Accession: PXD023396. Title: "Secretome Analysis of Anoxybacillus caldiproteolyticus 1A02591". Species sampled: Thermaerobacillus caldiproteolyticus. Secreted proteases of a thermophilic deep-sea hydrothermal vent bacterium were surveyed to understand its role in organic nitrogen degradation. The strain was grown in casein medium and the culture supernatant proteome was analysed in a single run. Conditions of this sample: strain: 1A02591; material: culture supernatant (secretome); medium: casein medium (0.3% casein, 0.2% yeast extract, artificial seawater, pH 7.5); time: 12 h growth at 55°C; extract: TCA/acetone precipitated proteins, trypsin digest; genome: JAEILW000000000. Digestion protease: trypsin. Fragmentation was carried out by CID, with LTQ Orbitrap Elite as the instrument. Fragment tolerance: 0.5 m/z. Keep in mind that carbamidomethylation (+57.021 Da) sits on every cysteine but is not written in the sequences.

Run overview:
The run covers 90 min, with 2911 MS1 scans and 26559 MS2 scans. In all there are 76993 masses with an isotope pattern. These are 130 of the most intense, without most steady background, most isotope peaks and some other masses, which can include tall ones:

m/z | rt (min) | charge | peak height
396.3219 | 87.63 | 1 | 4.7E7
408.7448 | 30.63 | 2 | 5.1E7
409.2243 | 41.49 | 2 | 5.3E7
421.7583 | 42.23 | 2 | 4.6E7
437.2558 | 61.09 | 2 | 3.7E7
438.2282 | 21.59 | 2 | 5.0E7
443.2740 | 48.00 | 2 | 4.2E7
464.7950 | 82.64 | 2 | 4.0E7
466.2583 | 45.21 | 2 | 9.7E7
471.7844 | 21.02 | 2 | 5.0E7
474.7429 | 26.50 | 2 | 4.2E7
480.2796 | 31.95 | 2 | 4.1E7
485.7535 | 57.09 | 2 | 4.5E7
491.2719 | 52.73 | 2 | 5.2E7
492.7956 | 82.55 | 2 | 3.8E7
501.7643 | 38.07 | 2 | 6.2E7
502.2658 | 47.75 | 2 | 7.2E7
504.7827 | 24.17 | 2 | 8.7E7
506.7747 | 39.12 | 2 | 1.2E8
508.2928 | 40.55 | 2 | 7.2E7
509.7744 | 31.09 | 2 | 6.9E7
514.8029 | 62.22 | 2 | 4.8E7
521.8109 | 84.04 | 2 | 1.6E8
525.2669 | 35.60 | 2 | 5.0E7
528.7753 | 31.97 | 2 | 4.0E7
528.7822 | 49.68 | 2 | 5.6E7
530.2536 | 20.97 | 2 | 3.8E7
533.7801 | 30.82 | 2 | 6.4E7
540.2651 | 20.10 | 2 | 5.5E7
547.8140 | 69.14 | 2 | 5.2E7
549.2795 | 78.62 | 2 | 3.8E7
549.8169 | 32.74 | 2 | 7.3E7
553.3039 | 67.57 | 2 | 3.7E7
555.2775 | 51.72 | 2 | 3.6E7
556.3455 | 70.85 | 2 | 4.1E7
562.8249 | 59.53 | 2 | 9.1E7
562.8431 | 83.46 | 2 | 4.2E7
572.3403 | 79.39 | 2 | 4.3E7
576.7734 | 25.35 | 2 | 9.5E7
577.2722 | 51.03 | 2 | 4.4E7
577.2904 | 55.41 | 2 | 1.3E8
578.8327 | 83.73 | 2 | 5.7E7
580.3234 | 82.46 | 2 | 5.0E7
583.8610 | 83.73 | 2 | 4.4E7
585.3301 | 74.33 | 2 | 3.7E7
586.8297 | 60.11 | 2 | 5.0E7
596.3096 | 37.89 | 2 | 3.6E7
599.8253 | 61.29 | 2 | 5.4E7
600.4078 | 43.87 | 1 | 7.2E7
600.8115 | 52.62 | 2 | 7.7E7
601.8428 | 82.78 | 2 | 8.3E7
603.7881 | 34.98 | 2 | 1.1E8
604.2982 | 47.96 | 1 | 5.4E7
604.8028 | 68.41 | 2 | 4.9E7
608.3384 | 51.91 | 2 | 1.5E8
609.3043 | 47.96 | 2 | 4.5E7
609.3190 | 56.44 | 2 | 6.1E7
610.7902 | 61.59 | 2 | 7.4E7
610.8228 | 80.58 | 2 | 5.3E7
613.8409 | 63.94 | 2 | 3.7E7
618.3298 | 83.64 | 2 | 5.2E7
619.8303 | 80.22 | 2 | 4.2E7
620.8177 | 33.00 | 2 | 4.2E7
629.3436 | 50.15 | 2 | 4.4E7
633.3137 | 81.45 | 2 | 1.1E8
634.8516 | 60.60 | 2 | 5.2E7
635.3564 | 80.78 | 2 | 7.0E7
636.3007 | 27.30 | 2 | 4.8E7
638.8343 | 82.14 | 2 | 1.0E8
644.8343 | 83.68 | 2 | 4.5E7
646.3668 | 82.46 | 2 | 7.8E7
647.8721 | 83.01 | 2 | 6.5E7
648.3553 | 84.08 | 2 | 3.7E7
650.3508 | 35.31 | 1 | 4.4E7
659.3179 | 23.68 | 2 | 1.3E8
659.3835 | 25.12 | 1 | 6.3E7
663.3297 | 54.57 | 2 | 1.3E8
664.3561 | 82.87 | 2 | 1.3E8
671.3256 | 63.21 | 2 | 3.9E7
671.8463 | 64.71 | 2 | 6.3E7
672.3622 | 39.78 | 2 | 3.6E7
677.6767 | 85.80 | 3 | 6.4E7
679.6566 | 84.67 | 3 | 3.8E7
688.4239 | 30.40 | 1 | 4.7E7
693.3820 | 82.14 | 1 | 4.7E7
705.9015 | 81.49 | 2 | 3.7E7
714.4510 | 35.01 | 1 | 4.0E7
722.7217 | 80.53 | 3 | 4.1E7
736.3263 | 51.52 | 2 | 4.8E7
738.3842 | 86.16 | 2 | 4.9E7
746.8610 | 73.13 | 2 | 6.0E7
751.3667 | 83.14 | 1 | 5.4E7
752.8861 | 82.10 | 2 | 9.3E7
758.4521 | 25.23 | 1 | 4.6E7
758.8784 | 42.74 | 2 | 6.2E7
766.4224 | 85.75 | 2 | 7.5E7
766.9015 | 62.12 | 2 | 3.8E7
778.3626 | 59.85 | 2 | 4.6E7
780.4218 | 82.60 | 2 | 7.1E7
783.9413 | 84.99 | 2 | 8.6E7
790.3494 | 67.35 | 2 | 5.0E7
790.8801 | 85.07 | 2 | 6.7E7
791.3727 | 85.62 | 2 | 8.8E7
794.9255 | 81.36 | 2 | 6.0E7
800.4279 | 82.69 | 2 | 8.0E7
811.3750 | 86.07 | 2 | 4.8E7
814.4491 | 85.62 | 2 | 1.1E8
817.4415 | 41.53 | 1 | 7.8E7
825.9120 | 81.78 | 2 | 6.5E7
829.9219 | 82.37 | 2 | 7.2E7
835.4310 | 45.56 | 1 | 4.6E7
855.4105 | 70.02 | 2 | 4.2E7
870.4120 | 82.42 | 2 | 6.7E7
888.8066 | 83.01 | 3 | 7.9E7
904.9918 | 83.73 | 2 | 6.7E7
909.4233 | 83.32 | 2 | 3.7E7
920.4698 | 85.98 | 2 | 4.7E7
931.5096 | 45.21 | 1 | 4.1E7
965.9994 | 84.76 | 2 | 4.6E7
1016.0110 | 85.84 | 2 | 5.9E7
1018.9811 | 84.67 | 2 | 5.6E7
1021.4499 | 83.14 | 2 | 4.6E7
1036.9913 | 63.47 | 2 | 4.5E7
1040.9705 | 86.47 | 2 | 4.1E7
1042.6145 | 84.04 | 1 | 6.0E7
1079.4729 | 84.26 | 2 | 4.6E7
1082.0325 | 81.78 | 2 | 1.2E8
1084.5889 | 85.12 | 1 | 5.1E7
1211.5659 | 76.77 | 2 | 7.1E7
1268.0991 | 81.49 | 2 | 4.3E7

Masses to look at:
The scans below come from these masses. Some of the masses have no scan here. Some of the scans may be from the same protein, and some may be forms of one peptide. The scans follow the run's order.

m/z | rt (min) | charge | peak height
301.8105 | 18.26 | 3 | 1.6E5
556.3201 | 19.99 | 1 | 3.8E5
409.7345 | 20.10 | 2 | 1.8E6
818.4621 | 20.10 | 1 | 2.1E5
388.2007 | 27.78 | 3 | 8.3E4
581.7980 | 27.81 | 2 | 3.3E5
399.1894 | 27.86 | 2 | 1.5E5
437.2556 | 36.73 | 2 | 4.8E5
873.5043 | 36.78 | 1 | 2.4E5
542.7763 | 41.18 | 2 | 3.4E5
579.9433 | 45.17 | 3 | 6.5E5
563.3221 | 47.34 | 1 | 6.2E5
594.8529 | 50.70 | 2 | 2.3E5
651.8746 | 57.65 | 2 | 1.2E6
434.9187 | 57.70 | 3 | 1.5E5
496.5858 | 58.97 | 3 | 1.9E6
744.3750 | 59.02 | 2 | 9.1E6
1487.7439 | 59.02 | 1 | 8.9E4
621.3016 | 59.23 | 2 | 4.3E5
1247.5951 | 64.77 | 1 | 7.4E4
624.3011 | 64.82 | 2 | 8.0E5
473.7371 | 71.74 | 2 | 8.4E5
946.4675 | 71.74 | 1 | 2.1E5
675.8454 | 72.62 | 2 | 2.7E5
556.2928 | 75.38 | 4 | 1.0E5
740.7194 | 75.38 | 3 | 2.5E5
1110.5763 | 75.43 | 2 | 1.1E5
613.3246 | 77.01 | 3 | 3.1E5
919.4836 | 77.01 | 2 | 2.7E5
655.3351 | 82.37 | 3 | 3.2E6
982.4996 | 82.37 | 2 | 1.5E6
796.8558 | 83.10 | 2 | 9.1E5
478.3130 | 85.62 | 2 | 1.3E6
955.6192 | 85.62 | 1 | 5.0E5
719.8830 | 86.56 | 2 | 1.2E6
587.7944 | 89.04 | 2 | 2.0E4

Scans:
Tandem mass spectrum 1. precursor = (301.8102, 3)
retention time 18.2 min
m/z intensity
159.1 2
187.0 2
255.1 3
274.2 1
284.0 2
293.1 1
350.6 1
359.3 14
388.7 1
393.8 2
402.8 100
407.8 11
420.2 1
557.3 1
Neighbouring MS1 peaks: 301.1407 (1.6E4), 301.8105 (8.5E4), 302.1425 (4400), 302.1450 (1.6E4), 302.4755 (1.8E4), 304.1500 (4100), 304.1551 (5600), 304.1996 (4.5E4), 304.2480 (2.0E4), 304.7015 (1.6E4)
Explained peaks: b8^2+ 407.8
Call: ENATAQQAA
Match probability: 0.30
Lower-ranked matches: none

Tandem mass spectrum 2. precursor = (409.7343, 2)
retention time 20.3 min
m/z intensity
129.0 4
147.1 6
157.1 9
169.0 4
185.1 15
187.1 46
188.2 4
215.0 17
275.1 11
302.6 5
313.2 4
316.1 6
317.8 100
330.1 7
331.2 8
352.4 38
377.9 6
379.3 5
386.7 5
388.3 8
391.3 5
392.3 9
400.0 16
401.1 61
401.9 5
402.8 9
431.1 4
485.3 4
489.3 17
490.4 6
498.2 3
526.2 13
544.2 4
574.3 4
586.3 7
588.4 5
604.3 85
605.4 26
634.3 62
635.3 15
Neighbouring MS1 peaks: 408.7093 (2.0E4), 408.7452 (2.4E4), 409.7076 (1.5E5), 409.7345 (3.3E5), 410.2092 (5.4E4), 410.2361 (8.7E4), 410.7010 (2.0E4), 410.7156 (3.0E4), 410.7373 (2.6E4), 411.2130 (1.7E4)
Explained peaks: y5 604.3, precursor-18^2+ 401.1, a2 187.1, y6^2+ 352.4, y5 iso1 605.4, b2 215.0, y4 489.3, b5-18 526.2, y2 275.1, y3 388.3, y5-18 586.3, b3 330.1, y1 147.1, y4 iso1 490.4, y5^2+ 302.6, b5 544.2, b4 431.1, y1-18 129.0
Call: DVDTLKK
Match probability: 0.99
Lower-ranked matches: none

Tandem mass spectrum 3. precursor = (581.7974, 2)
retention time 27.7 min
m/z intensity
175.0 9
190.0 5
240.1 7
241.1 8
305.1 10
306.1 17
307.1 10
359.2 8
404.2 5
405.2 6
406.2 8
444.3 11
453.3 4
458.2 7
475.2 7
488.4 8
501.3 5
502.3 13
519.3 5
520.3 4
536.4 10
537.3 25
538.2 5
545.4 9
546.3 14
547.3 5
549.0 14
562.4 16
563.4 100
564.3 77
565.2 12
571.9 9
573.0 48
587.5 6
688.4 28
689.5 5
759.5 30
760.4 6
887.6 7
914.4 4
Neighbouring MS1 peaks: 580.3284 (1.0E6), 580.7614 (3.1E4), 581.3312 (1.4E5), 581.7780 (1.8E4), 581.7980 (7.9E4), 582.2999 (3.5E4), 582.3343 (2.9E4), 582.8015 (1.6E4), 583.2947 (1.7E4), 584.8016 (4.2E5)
Explained peaks: precursor-18^2+ 573.0, y7 759.5, y6 688.4, y9^2+ 502.3, y8^2+ 444.3, y1 175.0, y4 488.4, y3 359.2, y8 887.6, b4 475.2, b4-17 458.2, y7 iso1 760.4, y6 iso1 689.5, b3 404.2
Call: CDKATVEAIR
Match probability: 0.99
Lower-ranked matches: none

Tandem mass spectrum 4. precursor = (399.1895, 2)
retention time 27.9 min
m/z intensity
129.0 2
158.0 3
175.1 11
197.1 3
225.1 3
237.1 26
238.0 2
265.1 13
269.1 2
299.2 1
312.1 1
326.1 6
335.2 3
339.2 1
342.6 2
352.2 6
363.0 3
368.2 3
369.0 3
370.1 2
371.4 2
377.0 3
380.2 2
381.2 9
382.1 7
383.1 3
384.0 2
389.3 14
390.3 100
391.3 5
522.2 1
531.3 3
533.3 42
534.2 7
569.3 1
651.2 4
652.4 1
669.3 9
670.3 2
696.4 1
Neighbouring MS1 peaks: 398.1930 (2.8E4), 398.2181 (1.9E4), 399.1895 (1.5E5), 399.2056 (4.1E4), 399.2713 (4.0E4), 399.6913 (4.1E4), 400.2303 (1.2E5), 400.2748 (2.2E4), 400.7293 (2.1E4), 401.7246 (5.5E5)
Explained peaks: nothing assigned
Call: not identified

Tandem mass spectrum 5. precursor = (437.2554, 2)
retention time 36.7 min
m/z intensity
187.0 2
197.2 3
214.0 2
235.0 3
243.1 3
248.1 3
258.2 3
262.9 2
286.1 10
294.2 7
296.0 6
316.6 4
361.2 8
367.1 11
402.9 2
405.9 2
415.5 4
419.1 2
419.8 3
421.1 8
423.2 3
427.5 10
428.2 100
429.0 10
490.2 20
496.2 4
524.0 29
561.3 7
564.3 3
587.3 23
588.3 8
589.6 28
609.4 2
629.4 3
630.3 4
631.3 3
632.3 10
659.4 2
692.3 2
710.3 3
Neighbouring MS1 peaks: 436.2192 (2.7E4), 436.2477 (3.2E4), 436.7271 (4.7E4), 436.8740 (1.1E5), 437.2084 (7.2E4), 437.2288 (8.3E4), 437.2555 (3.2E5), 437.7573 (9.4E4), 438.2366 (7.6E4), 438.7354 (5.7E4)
Explained peaks: precursor-18^2+ 428.2, y4 490.2, b4-17 367.1, y6 632.3, y3 361.2, y5 561.3, b3-17 296.0, b5-17 496.2, b7-17 710.3, y2 248.1, a2 214.0
Call: QIAAEITK
Match probability: 0.95
Lower-ranked matches: none

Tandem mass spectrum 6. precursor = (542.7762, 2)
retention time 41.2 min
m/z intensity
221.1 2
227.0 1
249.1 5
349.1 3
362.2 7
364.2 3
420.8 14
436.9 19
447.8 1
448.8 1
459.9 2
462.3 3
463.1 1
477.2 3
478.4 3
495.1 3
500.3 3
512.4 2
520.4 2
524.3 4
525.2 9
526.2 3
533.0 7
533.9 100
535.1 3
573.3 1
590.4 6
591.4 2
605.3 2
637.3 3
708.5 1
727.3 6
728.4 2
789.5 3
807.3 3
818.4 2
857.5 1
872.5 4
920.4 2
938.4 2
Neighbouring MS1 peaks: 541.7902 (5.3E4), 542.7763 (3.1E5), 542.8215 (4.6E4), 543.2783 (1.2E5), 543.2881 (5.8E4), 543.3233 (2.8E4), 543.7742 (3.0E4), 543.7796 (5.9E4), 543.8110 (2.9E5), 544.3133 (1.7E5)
Explained peaks: precursor-18^2+ 533.9, y7^2+ 420.8, y5 590.4, y6 727.3, y6^2+ 364.2, b4 495.1, b7-18 789.5, y4 462.3, y8^2+ 478.4, y3 349.1, b7 807.3, b4-18 477.2, y6 iso1 728.4, y5 iso1 591.4, b5-18 605.3, b8-18 920.4, b2-18 227.0
Call: EDIHQLAMK
Match probability: 0.99
Lower-ranked matches: none

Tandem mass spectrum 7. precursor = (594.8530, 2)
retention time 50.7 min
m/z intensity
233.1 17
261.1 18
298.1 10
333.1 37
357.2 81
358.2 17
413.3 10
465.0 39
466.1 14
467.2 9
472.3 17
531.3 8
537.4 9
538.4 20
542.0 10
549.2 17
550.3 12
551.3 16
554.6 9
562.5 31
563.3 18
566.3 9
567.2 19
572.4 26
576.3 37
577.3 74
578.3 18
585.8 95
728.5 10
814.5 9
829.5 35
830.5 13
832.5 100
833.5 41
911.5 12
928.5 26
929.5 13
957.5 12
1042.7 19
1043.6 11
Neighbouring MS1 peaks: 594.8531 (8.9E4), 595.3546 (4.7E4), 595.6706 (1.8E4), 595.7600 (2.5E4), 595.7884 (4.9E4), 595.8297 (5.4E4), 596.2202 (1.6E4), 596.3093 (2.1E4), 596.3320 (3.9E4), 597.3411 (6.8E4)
Explained peaks: b7 832.5, precursor-18^2+ 585.8, y3 357.2, b7 iso1 833.5, y8^2+ 465.0, y7 829.5, b5-17 572.4, y8 928.5, y9^2+ 538.4, b9 1042.7, b2 261.1, a2 233.1, y3 iso1 358.2, y4 472.3, y7 iso1 830.5, b8-18 or y8-17 911.5, b9 iso1 1043.6, y6 728.5, b7-18 814.5
Call: LFVTQKDPIK
Match probability: 0.99
Lower-ranked matches: none

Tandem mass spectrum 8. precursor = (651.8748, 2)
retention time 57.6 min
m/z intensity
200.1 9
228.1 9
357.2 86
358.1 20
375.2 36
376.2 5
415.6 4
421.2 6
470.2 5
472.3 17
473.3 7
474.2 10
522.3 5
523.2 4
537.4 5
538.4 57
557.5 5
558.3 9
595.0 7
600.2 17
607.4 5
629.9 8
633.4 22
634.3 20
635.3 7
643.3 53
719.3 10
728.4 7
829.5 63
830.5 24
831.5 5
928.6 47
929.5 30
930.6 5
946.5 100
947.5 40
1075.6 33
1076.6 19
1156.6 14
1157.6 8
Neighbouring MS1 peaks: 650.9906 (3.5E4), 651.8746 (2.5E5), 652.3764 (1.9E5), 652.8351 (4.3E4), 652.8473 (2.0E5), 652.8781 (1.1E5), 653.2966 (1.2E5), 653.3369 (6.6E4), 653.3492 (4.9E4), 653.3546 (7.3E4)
Compared with scan 7, the neutral mass is about 114.04 Da heavier. Recurring here: that scan's y3, y4, y6, y7, y8 and y9^2+. Shifted by that mass: that scan's b2 to 375.2 (b3 here), b7 to 946.5 (b8 here), b9 to 1156.6 (b10 here).
Explained peaks: b8 946.5, y3 357.2, y7 829.5, y9^2+ 538.4, precursor-18^2+ 643.3, y8 928.6, b8 iso1 947.5, b3 375.2, y9 1075.6, y8 iso1 929.5, y7 iso1 830.5, y9 iso1 1076.6, y5 600.2, y4 472.3, b10 1156.6, b4 474.2, a2 200.1, b2 228.1, b5-17 558.3, b10 iso1 1157.6, y4 iso1 473.3, y10^2+ 595.0, y6 728.4, b3 iso1 376.2, b9^2+ 522.3, b7 831.5
Call: NLFVTQKDPIK
Match probability: 0.99
Lower-ranked matches: none

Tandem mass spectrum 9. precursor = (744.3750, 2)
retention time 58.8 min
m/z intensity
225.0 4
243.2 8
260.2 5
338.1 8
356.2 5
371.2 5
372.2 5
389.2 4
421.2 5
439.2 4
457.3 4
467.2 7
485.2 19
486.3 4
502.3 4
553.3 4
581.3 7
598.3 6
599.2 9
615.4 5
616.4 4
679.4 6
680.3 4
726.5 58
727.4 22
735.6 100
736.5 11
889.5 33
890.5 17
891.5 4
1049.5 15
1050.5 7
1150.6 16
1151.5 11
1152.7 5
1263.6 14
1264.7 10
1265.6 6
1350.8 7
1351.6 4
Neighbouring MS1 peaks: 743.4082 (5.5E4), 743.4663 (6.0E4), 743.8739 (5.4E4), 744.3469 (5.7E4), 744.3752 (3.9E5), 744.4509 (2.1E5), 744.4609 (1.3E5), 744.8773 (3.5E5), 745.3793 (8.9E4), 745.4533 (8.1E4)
Explained peaks: precursor-18^2+ 735.6, y8 889.5, y8 iso1 890.5, y10 1150.6, y9 1049.5, y11 1263.6, y10 iso1 1151.5, y11 iso1 1264.7, b5 599.2, b3 338.1, y9 iso1 1050.5, b5-18 581.3, y6 679.4, b4-18 421.2, b2 225.0, b4 439.2
Call: HSLTCPISQAAFR
Match probability: 0.99
Lower-ranked matches: none

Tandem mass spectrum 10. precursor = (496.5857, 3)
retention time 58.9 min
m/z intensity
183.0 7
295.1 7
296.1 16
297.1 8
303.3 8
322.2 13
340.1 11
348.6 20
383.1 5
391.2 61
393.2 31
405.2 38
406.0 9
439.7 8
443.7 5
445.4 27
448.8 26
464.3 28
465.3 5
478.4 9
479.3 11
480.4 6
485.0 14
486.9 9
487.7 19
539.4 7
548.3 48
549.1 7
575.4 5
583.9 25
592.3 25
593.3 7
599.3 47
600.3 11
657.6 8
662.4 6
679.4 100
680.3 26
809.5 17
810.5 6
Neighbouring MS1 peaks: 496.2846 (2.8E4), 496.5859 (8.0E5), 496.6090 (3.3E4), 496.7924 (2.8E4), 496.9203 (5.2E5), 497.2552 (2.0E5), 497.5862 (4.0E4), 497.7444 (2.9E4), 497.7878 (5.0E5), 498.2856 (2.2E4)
Explained peaks: y6 679.4, b10^2+ 548.3, b5 599.3, b7^2+ 405.2, y3 393.2, y4 464.3, y8^2+ 445.4, b8^2+ 448.8, y6 iso1 680.3, b11^2+ 583.9, y5 592.3, b6^2+ 348.6, b7 809.5, y2 322.2, b5 iso1 600.3, b12^2+ 657.6, b10-18^2+ 539.4, y5 iso1 593.3, y6-17 662.4, b7 iso1 810.5, y4 iso1 465.3
Call: HSLTCPISQAAFR
Match probability: 0.99
Lower-ranked matches: none

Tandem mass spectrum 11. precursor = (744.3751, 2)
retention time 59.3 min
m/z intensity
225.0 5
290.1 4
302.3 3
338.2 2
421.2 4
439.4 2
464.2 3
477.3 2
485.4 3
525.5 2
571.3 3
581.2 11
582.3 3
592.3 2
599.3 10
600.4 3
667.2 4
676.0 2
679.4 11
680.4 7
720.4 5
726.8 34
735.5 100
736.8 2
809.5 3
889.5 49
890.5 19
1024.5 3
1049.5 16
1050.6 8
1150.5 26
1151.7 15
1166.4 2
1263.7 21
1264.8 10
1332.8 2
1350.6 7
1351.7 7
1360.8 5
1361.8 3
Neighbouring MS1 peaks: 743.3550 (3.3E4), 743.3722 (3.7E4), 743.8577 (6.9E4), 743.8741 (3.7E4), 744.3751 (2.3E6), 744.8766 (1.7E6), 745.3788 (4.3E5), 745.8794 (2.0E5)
The same precursor as scan 9. Recurring here: scan 9's b3, b4, b5, y6, y8, y9, y10 and y11.
Explained peaks: precursor-18^2+ 735.5, y8 889.5, y10 1150.5, y11 1263.7, y8 iso1 890.5, y9 1049.5, y10 iso1 1151.7, y6 679.4, b5-18 581.2, y11 iso1 1264.8, b5 599.3, y9 iso1 1050.6, y12 1350.6, y12 iso1 1351.7, b2 225.0, b4-18 421.2, b7 809.5, b5-18 iso1 582.3, b5 iso1 600.4, y4 464.2, b9 1024.5, a5 571.3, b3 338.2, y9^2+ 525.5, y12^2+ 676.0, y5 592.3, b4 439.4
Call: HSLTCPISQAAFR
Match probability: 0.99
Lower-ranked matches: none

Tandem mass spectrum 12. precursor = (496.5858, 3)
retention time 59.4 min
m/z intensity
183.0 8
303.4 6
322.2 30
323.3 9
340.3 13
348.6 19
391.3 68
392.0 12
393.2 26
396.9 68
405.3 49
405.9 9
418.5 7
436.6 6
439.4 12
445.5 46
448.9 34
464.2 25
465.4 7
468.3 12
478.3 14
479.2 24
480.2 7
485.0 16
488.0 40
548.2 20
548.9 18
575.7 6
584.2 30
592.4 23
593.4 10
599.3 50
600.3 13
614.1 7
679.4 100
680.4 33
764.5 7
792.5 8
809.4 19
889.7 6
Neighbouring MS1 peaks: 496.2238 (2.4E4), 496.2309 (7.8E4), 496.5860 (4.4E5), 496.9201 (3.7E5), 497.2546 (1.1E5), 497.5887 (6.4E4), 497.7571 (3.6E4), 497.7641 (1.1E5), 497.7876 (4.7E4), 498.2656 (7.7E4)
Same neutral mass as scan 11, at another charge and at about the same time. Recurring here: scan 11's b4, b5, b7, y4, y5, y6 and y8.
Explained peaks: y6 679.4, y7^2+ 396.9, b5 599.3, b7^2+ 405.3, y8^2+ 445.5, b8^2+ 448.9, y6 iso1 680.4, b11^2+ 584.2, y2 322.2, y3 393.2, y4 464.2, y5 592.4, b10^2+ 548.2, b6^2+ 348.6, b7 809.4, b5 iso1 600.3, y6^2+ 340.3, b4 439.4, y5 iso1 593.4, y7 792.5, y8 889.7, y10^2+ 575.7
Call: HSLTCPISQAAFR
Match probability: 0.99
Lower-ranked matches: none

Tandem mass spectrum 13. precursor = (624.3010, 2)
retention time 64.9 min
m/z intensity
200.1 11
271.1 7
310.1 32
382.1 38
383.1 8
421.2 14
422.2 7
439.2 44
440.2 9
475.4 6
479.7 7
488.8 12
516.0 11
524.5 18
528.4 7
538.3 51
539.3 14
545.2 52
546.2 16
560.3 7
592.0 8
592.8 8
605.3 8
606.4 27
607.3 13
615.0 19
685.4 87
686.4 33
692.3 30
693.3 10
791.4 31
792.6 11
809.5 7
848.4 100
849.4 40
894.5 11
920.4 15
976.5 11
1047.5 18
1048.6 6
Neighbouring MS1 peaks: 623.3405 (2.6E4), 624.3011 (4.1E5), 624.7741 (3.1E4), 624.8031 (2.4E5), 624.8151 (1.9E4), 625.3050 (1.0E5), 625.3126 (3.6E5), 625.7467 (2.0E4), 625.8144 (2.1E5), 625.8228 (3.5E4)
Explained peaks: y6 848.4, y5 685.4, b5-18 545.2, y4 538.3, y3 439.2, y6 iso1 849.4, b4-18 382.1, y5 iso1 686.4, y2 310.1, b7-18 791.4, b6-18 692.3, y8^2+ 524.5, y8 1047.5, b8-18 920.4, y3-18 421.2, y4 iso1 539.3, y7^2+ 488.8, b7-18 iso1 792.6, y7 976.5, y3 iso1 440.2, b7 809.5, y7-18^2+ 479.7, y8 iso1 1048.6
Call: EAAQYFVEYK
Match probability: 0.99
Lower-ranked matches: none

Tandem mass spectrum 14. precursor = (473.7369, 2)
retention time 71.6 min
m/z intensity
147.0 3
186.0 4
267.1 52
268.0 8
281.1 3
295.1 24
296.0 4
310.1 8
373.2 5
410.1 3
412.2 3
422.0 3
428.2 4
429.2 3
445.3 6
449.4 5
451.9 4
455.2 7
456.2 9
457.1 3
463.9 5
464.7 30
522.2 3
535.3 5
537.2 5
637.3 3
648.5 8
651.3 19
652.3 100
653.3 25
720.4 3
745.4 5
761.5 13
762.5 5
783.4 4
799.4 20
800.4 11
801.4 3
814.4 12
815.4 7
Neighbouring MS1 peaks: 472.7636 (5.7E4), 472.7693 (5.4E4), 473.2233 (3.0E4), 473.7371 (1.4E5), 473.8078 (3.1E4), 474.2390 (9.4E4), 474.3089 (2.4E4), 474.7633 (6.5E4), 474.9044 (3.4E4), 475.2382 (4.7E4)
Explained peaks: y5 652.3, a2 267.1, precursor-18^2+ 464.7, y5 iso1 653.3, b2 295.1, y6 799.4, y2 310.1, y4 537.2, b6-17 783.4, b5 637.3, y1 147.0, b3 410.1
Call: FFDNIYK
Match probability: 0.98
Lower-ranked matches: none

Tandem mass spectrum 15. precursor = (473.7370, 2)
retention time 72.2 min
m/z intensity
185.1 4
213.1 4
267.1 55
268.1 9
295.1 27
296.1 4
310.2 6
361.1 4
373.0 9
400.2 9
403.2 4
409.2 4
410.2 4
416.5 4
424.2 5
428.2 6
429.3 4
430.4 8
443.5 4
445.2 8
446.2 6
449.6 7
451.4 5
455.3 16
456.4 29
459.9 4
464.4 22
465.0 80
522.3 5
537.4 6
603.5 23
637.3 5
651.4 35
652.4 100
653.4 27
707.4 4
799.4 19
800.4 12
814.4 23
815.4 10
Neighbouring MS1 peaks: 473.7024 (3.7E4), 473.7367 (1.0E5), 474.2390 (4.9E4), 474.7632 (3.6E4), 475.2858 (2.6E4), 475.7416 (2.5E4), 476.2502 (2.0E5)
Same precursor as scan 14. The peaks in common include that scan's b2, b3, b5, y2, y4, y5 and y6.
Explained peaks: y5 652.4, precursor-18^2+ 465.0, a2 267.1, b2 295.1, y5 iso1 653.4, y6 799.4, b6 800.4, y6^2+ 400.2, y4 537.4, y2 310.2, b5 637.3, b3 410.2
Call: FFDNIYK
Match probability: 0.98
Lower-ranked matches: none

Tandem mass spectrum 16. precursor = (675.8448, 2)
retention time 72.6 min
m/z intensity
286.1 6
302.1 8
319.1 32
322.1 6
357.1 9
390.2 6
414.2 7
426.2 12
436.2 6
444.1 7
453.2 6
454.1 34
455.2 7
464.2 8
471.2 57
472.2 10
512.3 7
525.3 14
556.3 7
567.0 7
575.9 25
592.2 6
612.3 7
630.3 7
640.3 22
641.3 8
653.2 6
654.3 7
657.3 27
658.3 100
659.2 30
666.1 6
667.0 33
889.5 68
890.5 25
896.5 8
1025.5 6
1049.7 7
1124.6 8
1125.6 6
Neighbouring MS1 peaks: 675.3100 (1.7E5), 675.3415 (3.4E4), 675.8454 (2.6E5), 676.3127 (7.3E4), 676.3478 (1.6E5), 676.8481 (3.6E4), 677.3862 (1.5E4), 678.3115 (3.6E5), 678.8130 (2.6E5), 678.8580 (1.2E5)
Compared with scan 10, this peptide measures about 137.06 Da lighter. The peaks in common include that scan's y2, y4 and y5.
Explained peaks: y8 889.5, precursor-18^2+ 667.0, y8 iso1 890.5, y10^2+ 575.9, y9^2+ 525.3, b3 302.1, y4 464.2, b4-18 444.1, b6-18 654.3, y5 592.2, y2 322.1
Call: SLTCPISQAAFR
Match probability: 0.99
Lower-ranked matches: none

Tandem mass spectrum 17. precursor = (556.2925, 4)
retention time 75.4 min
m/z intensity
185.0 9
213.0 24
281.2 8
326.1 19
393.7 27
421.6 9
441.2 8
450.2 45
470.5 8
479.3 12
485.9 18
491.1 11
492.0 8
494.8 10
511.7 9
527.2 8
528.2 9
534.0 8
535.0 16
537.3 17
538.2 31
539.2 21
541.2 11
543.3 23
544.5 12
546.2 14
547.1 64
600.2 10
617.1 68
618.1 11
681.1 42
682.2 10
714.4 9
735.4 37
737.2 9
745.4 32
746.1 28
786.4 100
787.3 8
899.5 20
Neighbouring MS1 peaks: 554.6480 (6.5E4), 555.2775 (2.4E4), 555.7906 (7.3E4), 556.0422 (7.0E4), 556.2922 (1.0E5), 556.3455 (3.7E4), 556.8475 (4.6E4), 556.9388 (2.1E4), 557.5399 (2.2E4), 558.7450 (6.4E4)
Explained peaks: y10^2+ 617.1, y11^2+ 681.1, y12^2+ 745.4, b12^2+ 746.1, y9^2+ 543.3, y8^2+ 479.3, y13^3+ 541.2, b8^2+ 494.8, b5 or y5-17 600.2, b6-17 714.4
Call: QKLETMEQFQQVIEQGKR at M+2
Match probability: 0.99
Lower-ranked matches: none

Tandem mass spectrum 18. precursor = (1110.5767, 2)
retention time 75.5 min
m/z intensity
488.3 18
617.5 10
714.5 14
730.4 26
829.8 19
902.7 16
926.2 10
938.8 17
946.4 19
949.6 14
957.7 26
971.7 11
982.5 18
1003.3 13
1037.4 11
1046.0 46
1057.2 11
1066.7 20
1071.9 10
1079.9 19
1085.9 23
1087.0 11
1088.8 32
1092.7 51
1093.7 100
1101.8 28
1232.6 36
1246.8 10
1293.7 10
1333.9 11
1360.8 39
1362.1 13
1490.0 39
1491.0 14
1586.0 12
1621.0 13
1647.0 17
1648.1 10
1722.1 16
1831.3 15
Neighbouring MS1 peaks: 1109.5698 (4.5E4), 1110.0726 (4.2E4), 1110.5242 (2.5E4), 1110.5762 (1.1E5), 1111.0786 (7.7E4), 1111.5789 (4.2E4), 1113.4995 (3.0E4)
Explained peaks: y12 1490.0, y11 1360.8, y10 1232.6, precursor-18^2+ 1101.8, y6 730.4, y8 957.7, y9 1085.9, y7 829.8, y4 488.3, y14 1722.1, b6-17 714.5, y13 1621.0, b13-18 1586.0, y9 iso1 1087.0, b8-17 971.7, y15^2+ 926.2, y5 617.5, b10-17 1246.8
Call: QKLETMEQFQQVIEQGKR
Match probability: 0.99
Lower-ranked matches: none

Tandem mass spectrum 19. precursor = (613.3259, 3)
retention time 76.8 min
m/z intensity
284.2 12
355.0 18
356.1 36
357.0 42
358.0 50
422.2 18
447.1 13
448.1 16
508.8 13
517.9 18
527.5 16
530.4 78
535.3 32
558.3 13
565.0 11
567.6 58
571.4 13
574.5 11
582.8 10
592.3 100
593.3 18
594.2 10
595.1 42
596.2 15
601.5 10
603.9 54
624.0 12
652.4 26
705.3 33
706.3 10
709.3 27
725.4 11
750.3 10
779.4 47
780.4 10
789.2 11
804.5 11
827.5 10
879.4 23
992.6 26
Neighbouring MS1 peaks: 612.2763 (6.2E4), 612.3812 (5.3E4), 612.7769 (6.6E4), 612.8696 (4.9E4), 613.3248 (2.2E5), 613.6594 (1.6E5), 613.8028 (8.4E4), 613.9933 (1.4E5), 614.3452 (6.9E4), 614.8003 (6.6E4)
Explained peaks: y5 592.3, y10^2+ 530.4, b12^2+ 567.6, b8 779.4, y6 705.3, y4 535.3, y14^2+ or b15^2+ 709.3, b11^2+ 517.9, y5 iso1 593.3, y3 422.2, b11-18^2+ 508.8, b12-18^2+ 558.3, b13^2+ 624.0, y7 804.5, b16^2+ 789.2, b8 iso1 780.4, y6 iso1 706.3
Call: VHIAN(deam)SGVPSAVIGICSR
Match probability: 0.80
Lower-ranked matches: none

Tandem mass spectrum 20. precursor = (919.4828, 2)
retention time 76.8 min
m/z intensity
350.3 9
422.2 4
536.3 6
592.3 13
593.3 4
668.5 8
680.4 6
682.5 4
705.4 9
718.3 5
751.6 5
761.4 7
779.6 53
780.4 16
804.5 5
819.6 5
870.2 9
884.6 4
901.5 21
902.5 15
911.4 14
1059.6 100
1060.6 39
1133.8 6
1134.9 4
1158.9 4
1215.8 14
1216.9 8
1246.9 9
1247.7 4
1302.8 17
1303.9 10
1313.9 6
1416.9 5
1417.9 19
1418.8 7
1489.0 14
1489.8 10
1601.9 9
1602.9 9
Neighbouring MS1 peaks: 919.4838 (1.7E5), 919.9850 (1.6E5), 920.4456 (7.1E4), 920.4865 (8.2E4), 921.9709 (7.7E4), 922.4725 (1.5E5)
Explained peaks: y10 1059.6, b8 779.6, y10 iso1 1060.6, y14 1417.9, y13 1302.8, y12 1215.8, precursor-17^2+ 911.4, y15 1489.0, y5 592.3, y15 iso1 1489.8, b3 350.3, y16 iso1 1602.9, y16 1601.9, b13 1246.9, y6 705.4, y17^2+ 870.2, y12 iso1 1216.9, b8-18 761.4, y14 iso1 1418.8, b12 1133.8, b7 680.4, b5 536.3, a8 751.6, b15 1416.9, y7 804.5, b13 iso1 1247.7, y11 1158.9, b12 iso1 1134.9, y5 iso1 593.3, y3 422.2
Call: VHIAN(deam)SGVPSAVIGICSR
Match probability: 0.99
Lower-ranked matches: none

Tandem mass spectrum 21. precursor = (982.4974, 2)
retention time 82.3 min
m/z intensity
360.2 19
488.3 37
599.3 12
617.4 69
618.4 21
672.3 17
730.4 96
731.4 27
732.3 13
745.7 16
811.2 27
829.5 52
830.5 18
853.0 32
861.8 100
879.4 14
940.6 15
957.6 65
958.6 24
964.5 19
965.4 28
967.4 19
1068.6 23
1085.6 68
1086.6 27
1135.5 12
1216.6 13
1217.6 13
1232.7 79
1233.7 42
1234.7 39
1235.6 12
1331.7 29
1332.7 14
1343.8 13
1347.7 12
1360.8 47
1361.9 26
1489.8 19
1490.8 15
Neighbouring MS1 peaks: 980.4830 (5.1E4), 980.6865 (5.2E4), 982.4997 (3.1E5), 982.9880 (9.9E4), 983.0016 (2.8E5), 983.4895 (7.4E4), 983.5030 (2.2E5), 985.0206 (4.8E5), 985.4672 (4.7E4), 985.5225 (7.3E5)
Relative to scan 18, this peptide measures about 256.16 Da lighter. Recurring here: scan 18's y5, y6, y7, y8, y9, y10, y11 and y12.
Explained peaks: y14^2+ 861.8, y6 730.4, y10 1232.7, y5 617.4, y9 1085.6, y8 957.6, y7 829.5, y11 1360.8, y10 iso1 1233.7, y4 488.3, y6 iso1 731.4, y13^2+ 811.2, y9 iso1 1086.6, y11 iso1 1361.9, y8 iso1 958.6, y9-17 1068.6, y5 iso1 618.4, y12 1489.8, y3 360.2, y7 iso1 830.5, y12^2+ 745.7, y12 iso1 1490.8, y8-17 940.6, b7 879.4, b6 732.3, b10-18 1216.6, y11-17 1343.8, b9 1135.5, b11 1347.7, y5-18 599.3
Call: LETMEQFQQVIEQGKR
Match probability: 0.99
Lower-ranked matches: none

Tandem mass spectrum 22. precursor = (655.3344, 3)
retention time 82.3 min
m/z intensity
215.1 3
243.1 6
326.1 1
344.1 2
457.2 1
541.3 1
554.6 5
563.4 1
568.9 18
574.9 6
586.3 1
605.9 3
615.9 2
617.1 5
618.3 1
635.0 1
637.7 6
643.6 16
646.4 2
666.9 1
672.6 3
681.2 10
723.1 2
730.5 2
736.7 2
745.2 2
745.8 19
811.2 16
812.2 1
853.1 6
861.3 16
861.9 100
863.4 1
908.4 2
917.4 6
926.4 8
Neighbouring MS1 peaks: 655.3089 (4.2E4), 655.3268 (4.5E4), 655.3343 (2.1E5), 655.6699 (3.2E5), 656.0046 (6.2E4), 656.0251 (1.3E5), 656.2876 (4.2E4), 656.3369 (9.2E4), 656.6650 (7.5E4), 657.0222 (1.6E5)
The same neutral mass as scan 21, in a different charge state and at about the same time. Shared peaks include that scan's y12^2+, y13^2+ and y14^2+.
Explained peaks: y14^2+ 861.9, y12^2+ 745.8, y13^2+ 811.2, y11^2+ 681.2, y15^2+ 926.4, b2 243.1, y14^3+ 574.9, a2 215.1, b3 344.1
Call: LETMEQFQQVIEQGKR
Match probability: 0.90
Lower-ranked matches: none

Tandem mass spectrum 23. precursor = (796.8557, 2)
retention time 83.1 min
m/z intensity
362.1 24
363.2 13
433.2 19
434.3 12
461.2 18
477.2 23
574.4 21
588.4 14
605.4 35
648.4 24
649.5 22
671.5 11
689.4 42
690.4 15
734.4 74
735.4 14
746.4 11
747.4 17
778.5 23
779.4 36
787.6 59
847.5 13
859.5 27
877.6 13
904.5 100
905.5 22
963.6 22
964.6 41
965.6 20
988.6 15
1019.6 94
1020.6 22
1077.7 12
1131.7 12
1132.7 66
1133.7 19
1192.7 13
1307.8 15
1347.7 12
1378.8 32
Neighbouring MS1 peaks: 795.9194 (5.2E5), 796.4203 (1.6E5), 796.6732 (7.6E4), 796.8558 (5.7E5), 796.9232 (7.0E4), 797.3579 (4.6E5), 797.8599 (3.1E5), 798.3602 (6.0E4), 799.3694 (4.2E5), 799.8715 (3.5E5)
Explained peaks: y8 904.5, y9 1019.6, y6 734.4, y10 1132.7, precursor-18^2+ 787.6, b6 689.4, y5 605.4, b8 859.5, b3 362.1, y4 477.2, y9 iso1 1020.6, y8 iso1 905.5, b5 574.4, a4 433.2, y10 iso1 1133.7, b4 461.2, b6 iso1 690.4, b9 988.6, y5-17 588.4, y6 iso1 735.4, y7 847.5, b12 1347.7, b7 746.4, b6-18 671.5
Call: MDDVLDGLEQCAAR
Match probability: 0.99
Lower-ranked matches: none

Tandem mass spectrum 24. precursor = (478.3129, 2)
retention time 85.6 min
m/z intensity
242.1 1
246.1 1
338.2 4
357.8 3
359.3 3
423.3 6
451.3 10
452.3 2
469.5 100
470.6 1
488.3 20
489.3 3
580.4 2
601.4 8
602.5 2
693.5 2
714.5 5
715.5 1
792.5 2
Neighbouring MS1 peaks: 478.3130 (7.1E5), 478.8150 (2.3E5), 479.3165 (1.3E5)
Explained peaks: precursor-18^2+ 469.5, y4 488.3, b4-17 451.3, y5 601.4, y6 714.5, b3-17 338.2, y3 359.3, y4 iso1 489.3, y6^2+ 357.8, b7-17 792.5, b6-17 693.5, b5-17 580.4, b4-17 iso1 452.3, y5 iso1 602.5, y6 iso1 715.5
Call: QLLIELVK
Match probability: 0.99
Lower-ranked matches: none

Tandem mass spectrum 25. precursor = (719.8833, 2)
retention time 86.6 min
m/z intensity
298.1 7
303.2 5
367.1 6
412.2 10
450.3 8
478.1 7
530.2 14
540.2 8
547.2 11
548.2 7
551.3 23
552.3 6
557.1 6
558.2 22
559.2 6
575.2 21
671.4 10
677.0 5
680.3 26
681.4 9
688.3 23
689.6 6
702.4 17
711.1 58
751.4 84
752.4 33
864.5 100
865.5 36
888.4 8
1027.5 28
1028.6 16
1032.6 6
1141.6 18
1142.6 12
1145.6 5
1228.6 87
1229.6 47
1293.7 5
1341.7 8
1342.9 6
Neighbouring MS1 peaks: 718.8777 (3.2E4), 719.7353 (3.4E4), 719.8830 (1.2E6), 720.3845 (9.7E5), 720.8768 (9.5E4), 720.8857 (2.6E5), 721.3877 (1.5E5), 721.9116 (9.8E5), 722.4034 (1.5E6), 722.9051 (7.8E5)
Explained peaks: y8 864.5, y11 1228.6, y7 751.4, precursor-18^2+ 711.1, y11 iso1 1229.6, y8 iso1 865.5, y7 iso1 752.4, y9 1027.5, y6 680.3, b6 688.3, y5 551.3, b5-17 558.2, b5 575.2, y10 1141.6, y9 iso1 1028.6, y10 iso1 1142.6, a5 547.2, b6-17 or y12^2+ 671.4, b4 412.2, y6 iso1 681.4, y4 450.3, y12 1341.7, b8 888.4, b3 298.1, y12 iso1 1342.9, y7-18^2+ 367.1, y5 iso1 552.3, b5-17 iso1 559.2, b5-18 557.1, y3 303.2
Call: PLSNYIAETFGVK
Match probability: 0.99
Lower-ranked matches: none

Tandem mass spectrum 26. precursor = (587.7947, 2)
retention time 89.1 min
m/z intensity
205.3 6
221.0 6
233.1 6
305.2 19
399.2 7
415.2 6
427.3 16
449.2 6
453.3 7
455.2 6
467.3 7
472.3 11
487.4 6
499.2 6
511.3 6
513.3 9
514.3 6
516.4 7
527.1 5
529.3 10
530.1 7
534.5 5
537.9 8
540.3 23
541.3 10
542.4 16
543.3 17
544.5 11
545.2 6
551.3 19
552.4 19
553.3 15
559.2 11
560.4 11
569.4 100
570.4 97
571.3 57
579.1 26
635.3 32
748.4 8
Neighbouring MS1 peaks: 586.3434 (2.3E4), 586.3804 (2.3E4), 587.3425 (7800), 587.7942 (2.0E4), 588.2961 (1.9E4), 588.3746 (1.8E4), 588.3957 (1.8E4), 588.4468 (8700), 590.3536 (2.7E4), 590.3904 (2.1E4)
Explained peaks: y6 635.3, precursor-18^2+ 579.1, b5 540.3, b4 427.3, b5 iso1 541.3, y7 748.4, a4 399.2
Call: (pyro)-QMALLPYVAGE
Match probability: 0.45
Lower-ranked matches: none

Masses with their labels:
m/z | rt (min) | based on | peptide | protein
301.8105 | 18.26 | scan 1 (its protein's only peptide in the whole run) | ENATAQQAA (only a guess) | Monovalent cation:proton antiporter-2 (CPA2) family protein (A0A7V9Z553), if the peptide is right (rests on one peptide)
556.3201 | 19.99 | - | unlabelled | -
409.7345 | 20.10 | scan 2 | DVDTLKK | rpsR
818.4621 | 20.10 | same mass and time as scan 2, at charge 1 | DVDTLKK | rpsR
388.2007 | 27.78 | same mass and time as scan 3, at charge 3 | CDKATVEAIR | Putative aminopeptidase FrvX (A0A7W0BYV3)
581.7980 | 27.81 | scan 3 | CDKATVEAIR | Putative aminopeptidase FrvX (A0A7W0BYV3)
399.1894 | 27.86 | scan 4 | unlabelled | -
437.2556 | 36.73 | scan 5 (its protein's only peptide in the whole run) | QIAAEITK | panB (rests on one peptide)
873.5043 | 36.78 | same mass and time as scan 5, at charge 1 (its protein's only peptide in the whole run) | QIAAEITK | panB (rests on one peptide)
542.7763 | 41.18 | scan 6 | EDIHQLAMK | DUF47 domain-containing protein (A0A7V9Z7X2)
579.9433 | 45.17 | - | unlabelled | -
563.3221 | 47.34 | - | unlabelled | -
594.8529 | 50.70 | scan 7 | LFVTQKDPIK | DUF47 domain-containing protein (A0A7V9Z7X2)
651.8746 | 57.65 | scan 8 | NLFVTQKDPIK | DUF47 domain-containing protein (A0A7V9Z7X2)
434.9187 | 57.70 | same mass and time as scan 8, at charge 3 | NLFVTQKDPIK | DUF47 domain-containing protein (A0A7V9Z7X2)
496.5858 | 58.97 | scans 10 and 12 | HSLTCPISQAAFR | Bacillithiol system protein YtxJ (A0A7V9Z4G6)
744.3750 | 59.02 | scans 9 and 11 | HSLTCPISQAAFR | Bacillithiol system protein YtxJ (A0A7V9Z4G6)
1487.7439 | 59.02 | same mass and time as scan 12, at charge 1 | HSLTCPISQAAFR | Bacillithiol system protein YtxJ (A0A7V9Z4G6)
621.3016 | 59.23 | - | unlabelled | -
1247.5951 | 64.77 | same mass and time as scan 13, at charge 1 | EAAQYFVEYK | DUF47 domain-containing protein (A0A7V9Z7X2)
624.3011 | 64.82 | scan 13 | EAAQYFVEYK | DUF47 domain-containing protein (A0A7V9Z7X2)
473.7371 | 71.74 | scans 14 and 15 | FFDNIYK | DUF47 domain-containing protein (A0A7V9Z7X2)
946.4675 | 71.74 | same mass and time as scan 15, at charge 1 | FFDNIYK | DUF47 domain-containing protein (A0A7V9Z7X2)
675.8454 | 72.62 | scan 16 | SLTCPISQAAFR | Bacillithiol system protein YtxJ (A0A7V9Z4G6)
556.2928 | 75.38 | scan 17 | QKLETMEQFQQVIEQGKR at M+2 | Bacillithiol system protein YtxJ (A0A7V9Z4G6)
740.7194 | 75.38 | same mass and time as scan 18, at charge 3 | QKLETMEQFQQVIEQGKR | Bacillithiol system protein YtxJ (A0A7V9Z4G6)
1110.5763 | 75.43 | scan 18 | QKLETMEQFQQVIEQGKR | Bacillithiol system protein YtxJ (A0A7V9Z4G6)
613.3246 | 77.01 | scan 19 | VHIAN(deam)SGVPSAVIGICSR (uncertain) | Putative aminopeptidase FrvX (A0A7W0BYV3), if the peptide is right
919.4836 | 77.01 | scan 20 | VHIAN(deam)SGVPSAVIGICSR | Putative aminopeptidase FrvX (A0A7W0BYV3)
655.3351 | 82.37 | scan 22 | LETMEQFQQVIEQGKR | Bacillithiol system protein YtxJ (A0A7V9Z4G6)
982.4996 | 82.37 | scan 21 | LETMEQFQQVIEQGKR | Bacillithiol system protein YtxJ (A0A7V9Z4G6)
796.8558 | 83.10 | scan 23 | MDDVLDGLEQCAAR | DUF47 domain-containing protein (A0A7V9Z7X2)
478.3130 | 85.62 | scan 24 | QLLIELVK | Putative aminopeptidase FrvX (A0A7W0BYV3)
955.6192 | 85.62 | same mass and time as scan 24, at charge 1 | QLLIELVK | Putative aminopeptidase FrvX (A0A7W0BYV3)
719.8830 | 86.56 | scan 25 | PLSNYIAETFGVK | Bacillithiol system protein YtxJ (A0A7V9Z4G6)
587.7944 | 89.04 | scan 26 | (pyro)-QMALLPYVAGE (only a guess) | rpsR, if the peptide is right

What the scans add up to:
- Scans 3, 20 and 24: 3 peptides of Putative aminopeptidase FrvX (HNR31_000603, A0A7W0BYV3, Thermaerobacillus caldiproteolyticus). These scans cover residues 301-318, 337-344 and 346-355 of its 358 residues. Scan 19 may belong here too.
- Scans 6, 7, 8, 13, 14, 15 and 23: 6 peptides of DUF47 domain-containing protein (HNR31_002399, A0A7V9Z7X2, Thermaerobacillus caldiproteolyticus). These scans cover residues 23-32, 75-97, 113-119 and 163-173 of its 206 residues.
- Scans 9, 10, 11, 12, 16, 17, 18, 21, 22 and 25: 5 peptides of Bacillithiol system protein YtxJ (HNR31_000591, A0A7V9Z4G6, Thermaerobacillus caldiproteolyticus). These scans cover residues 4-21, 27-39 and 63-75 of its 110 residues.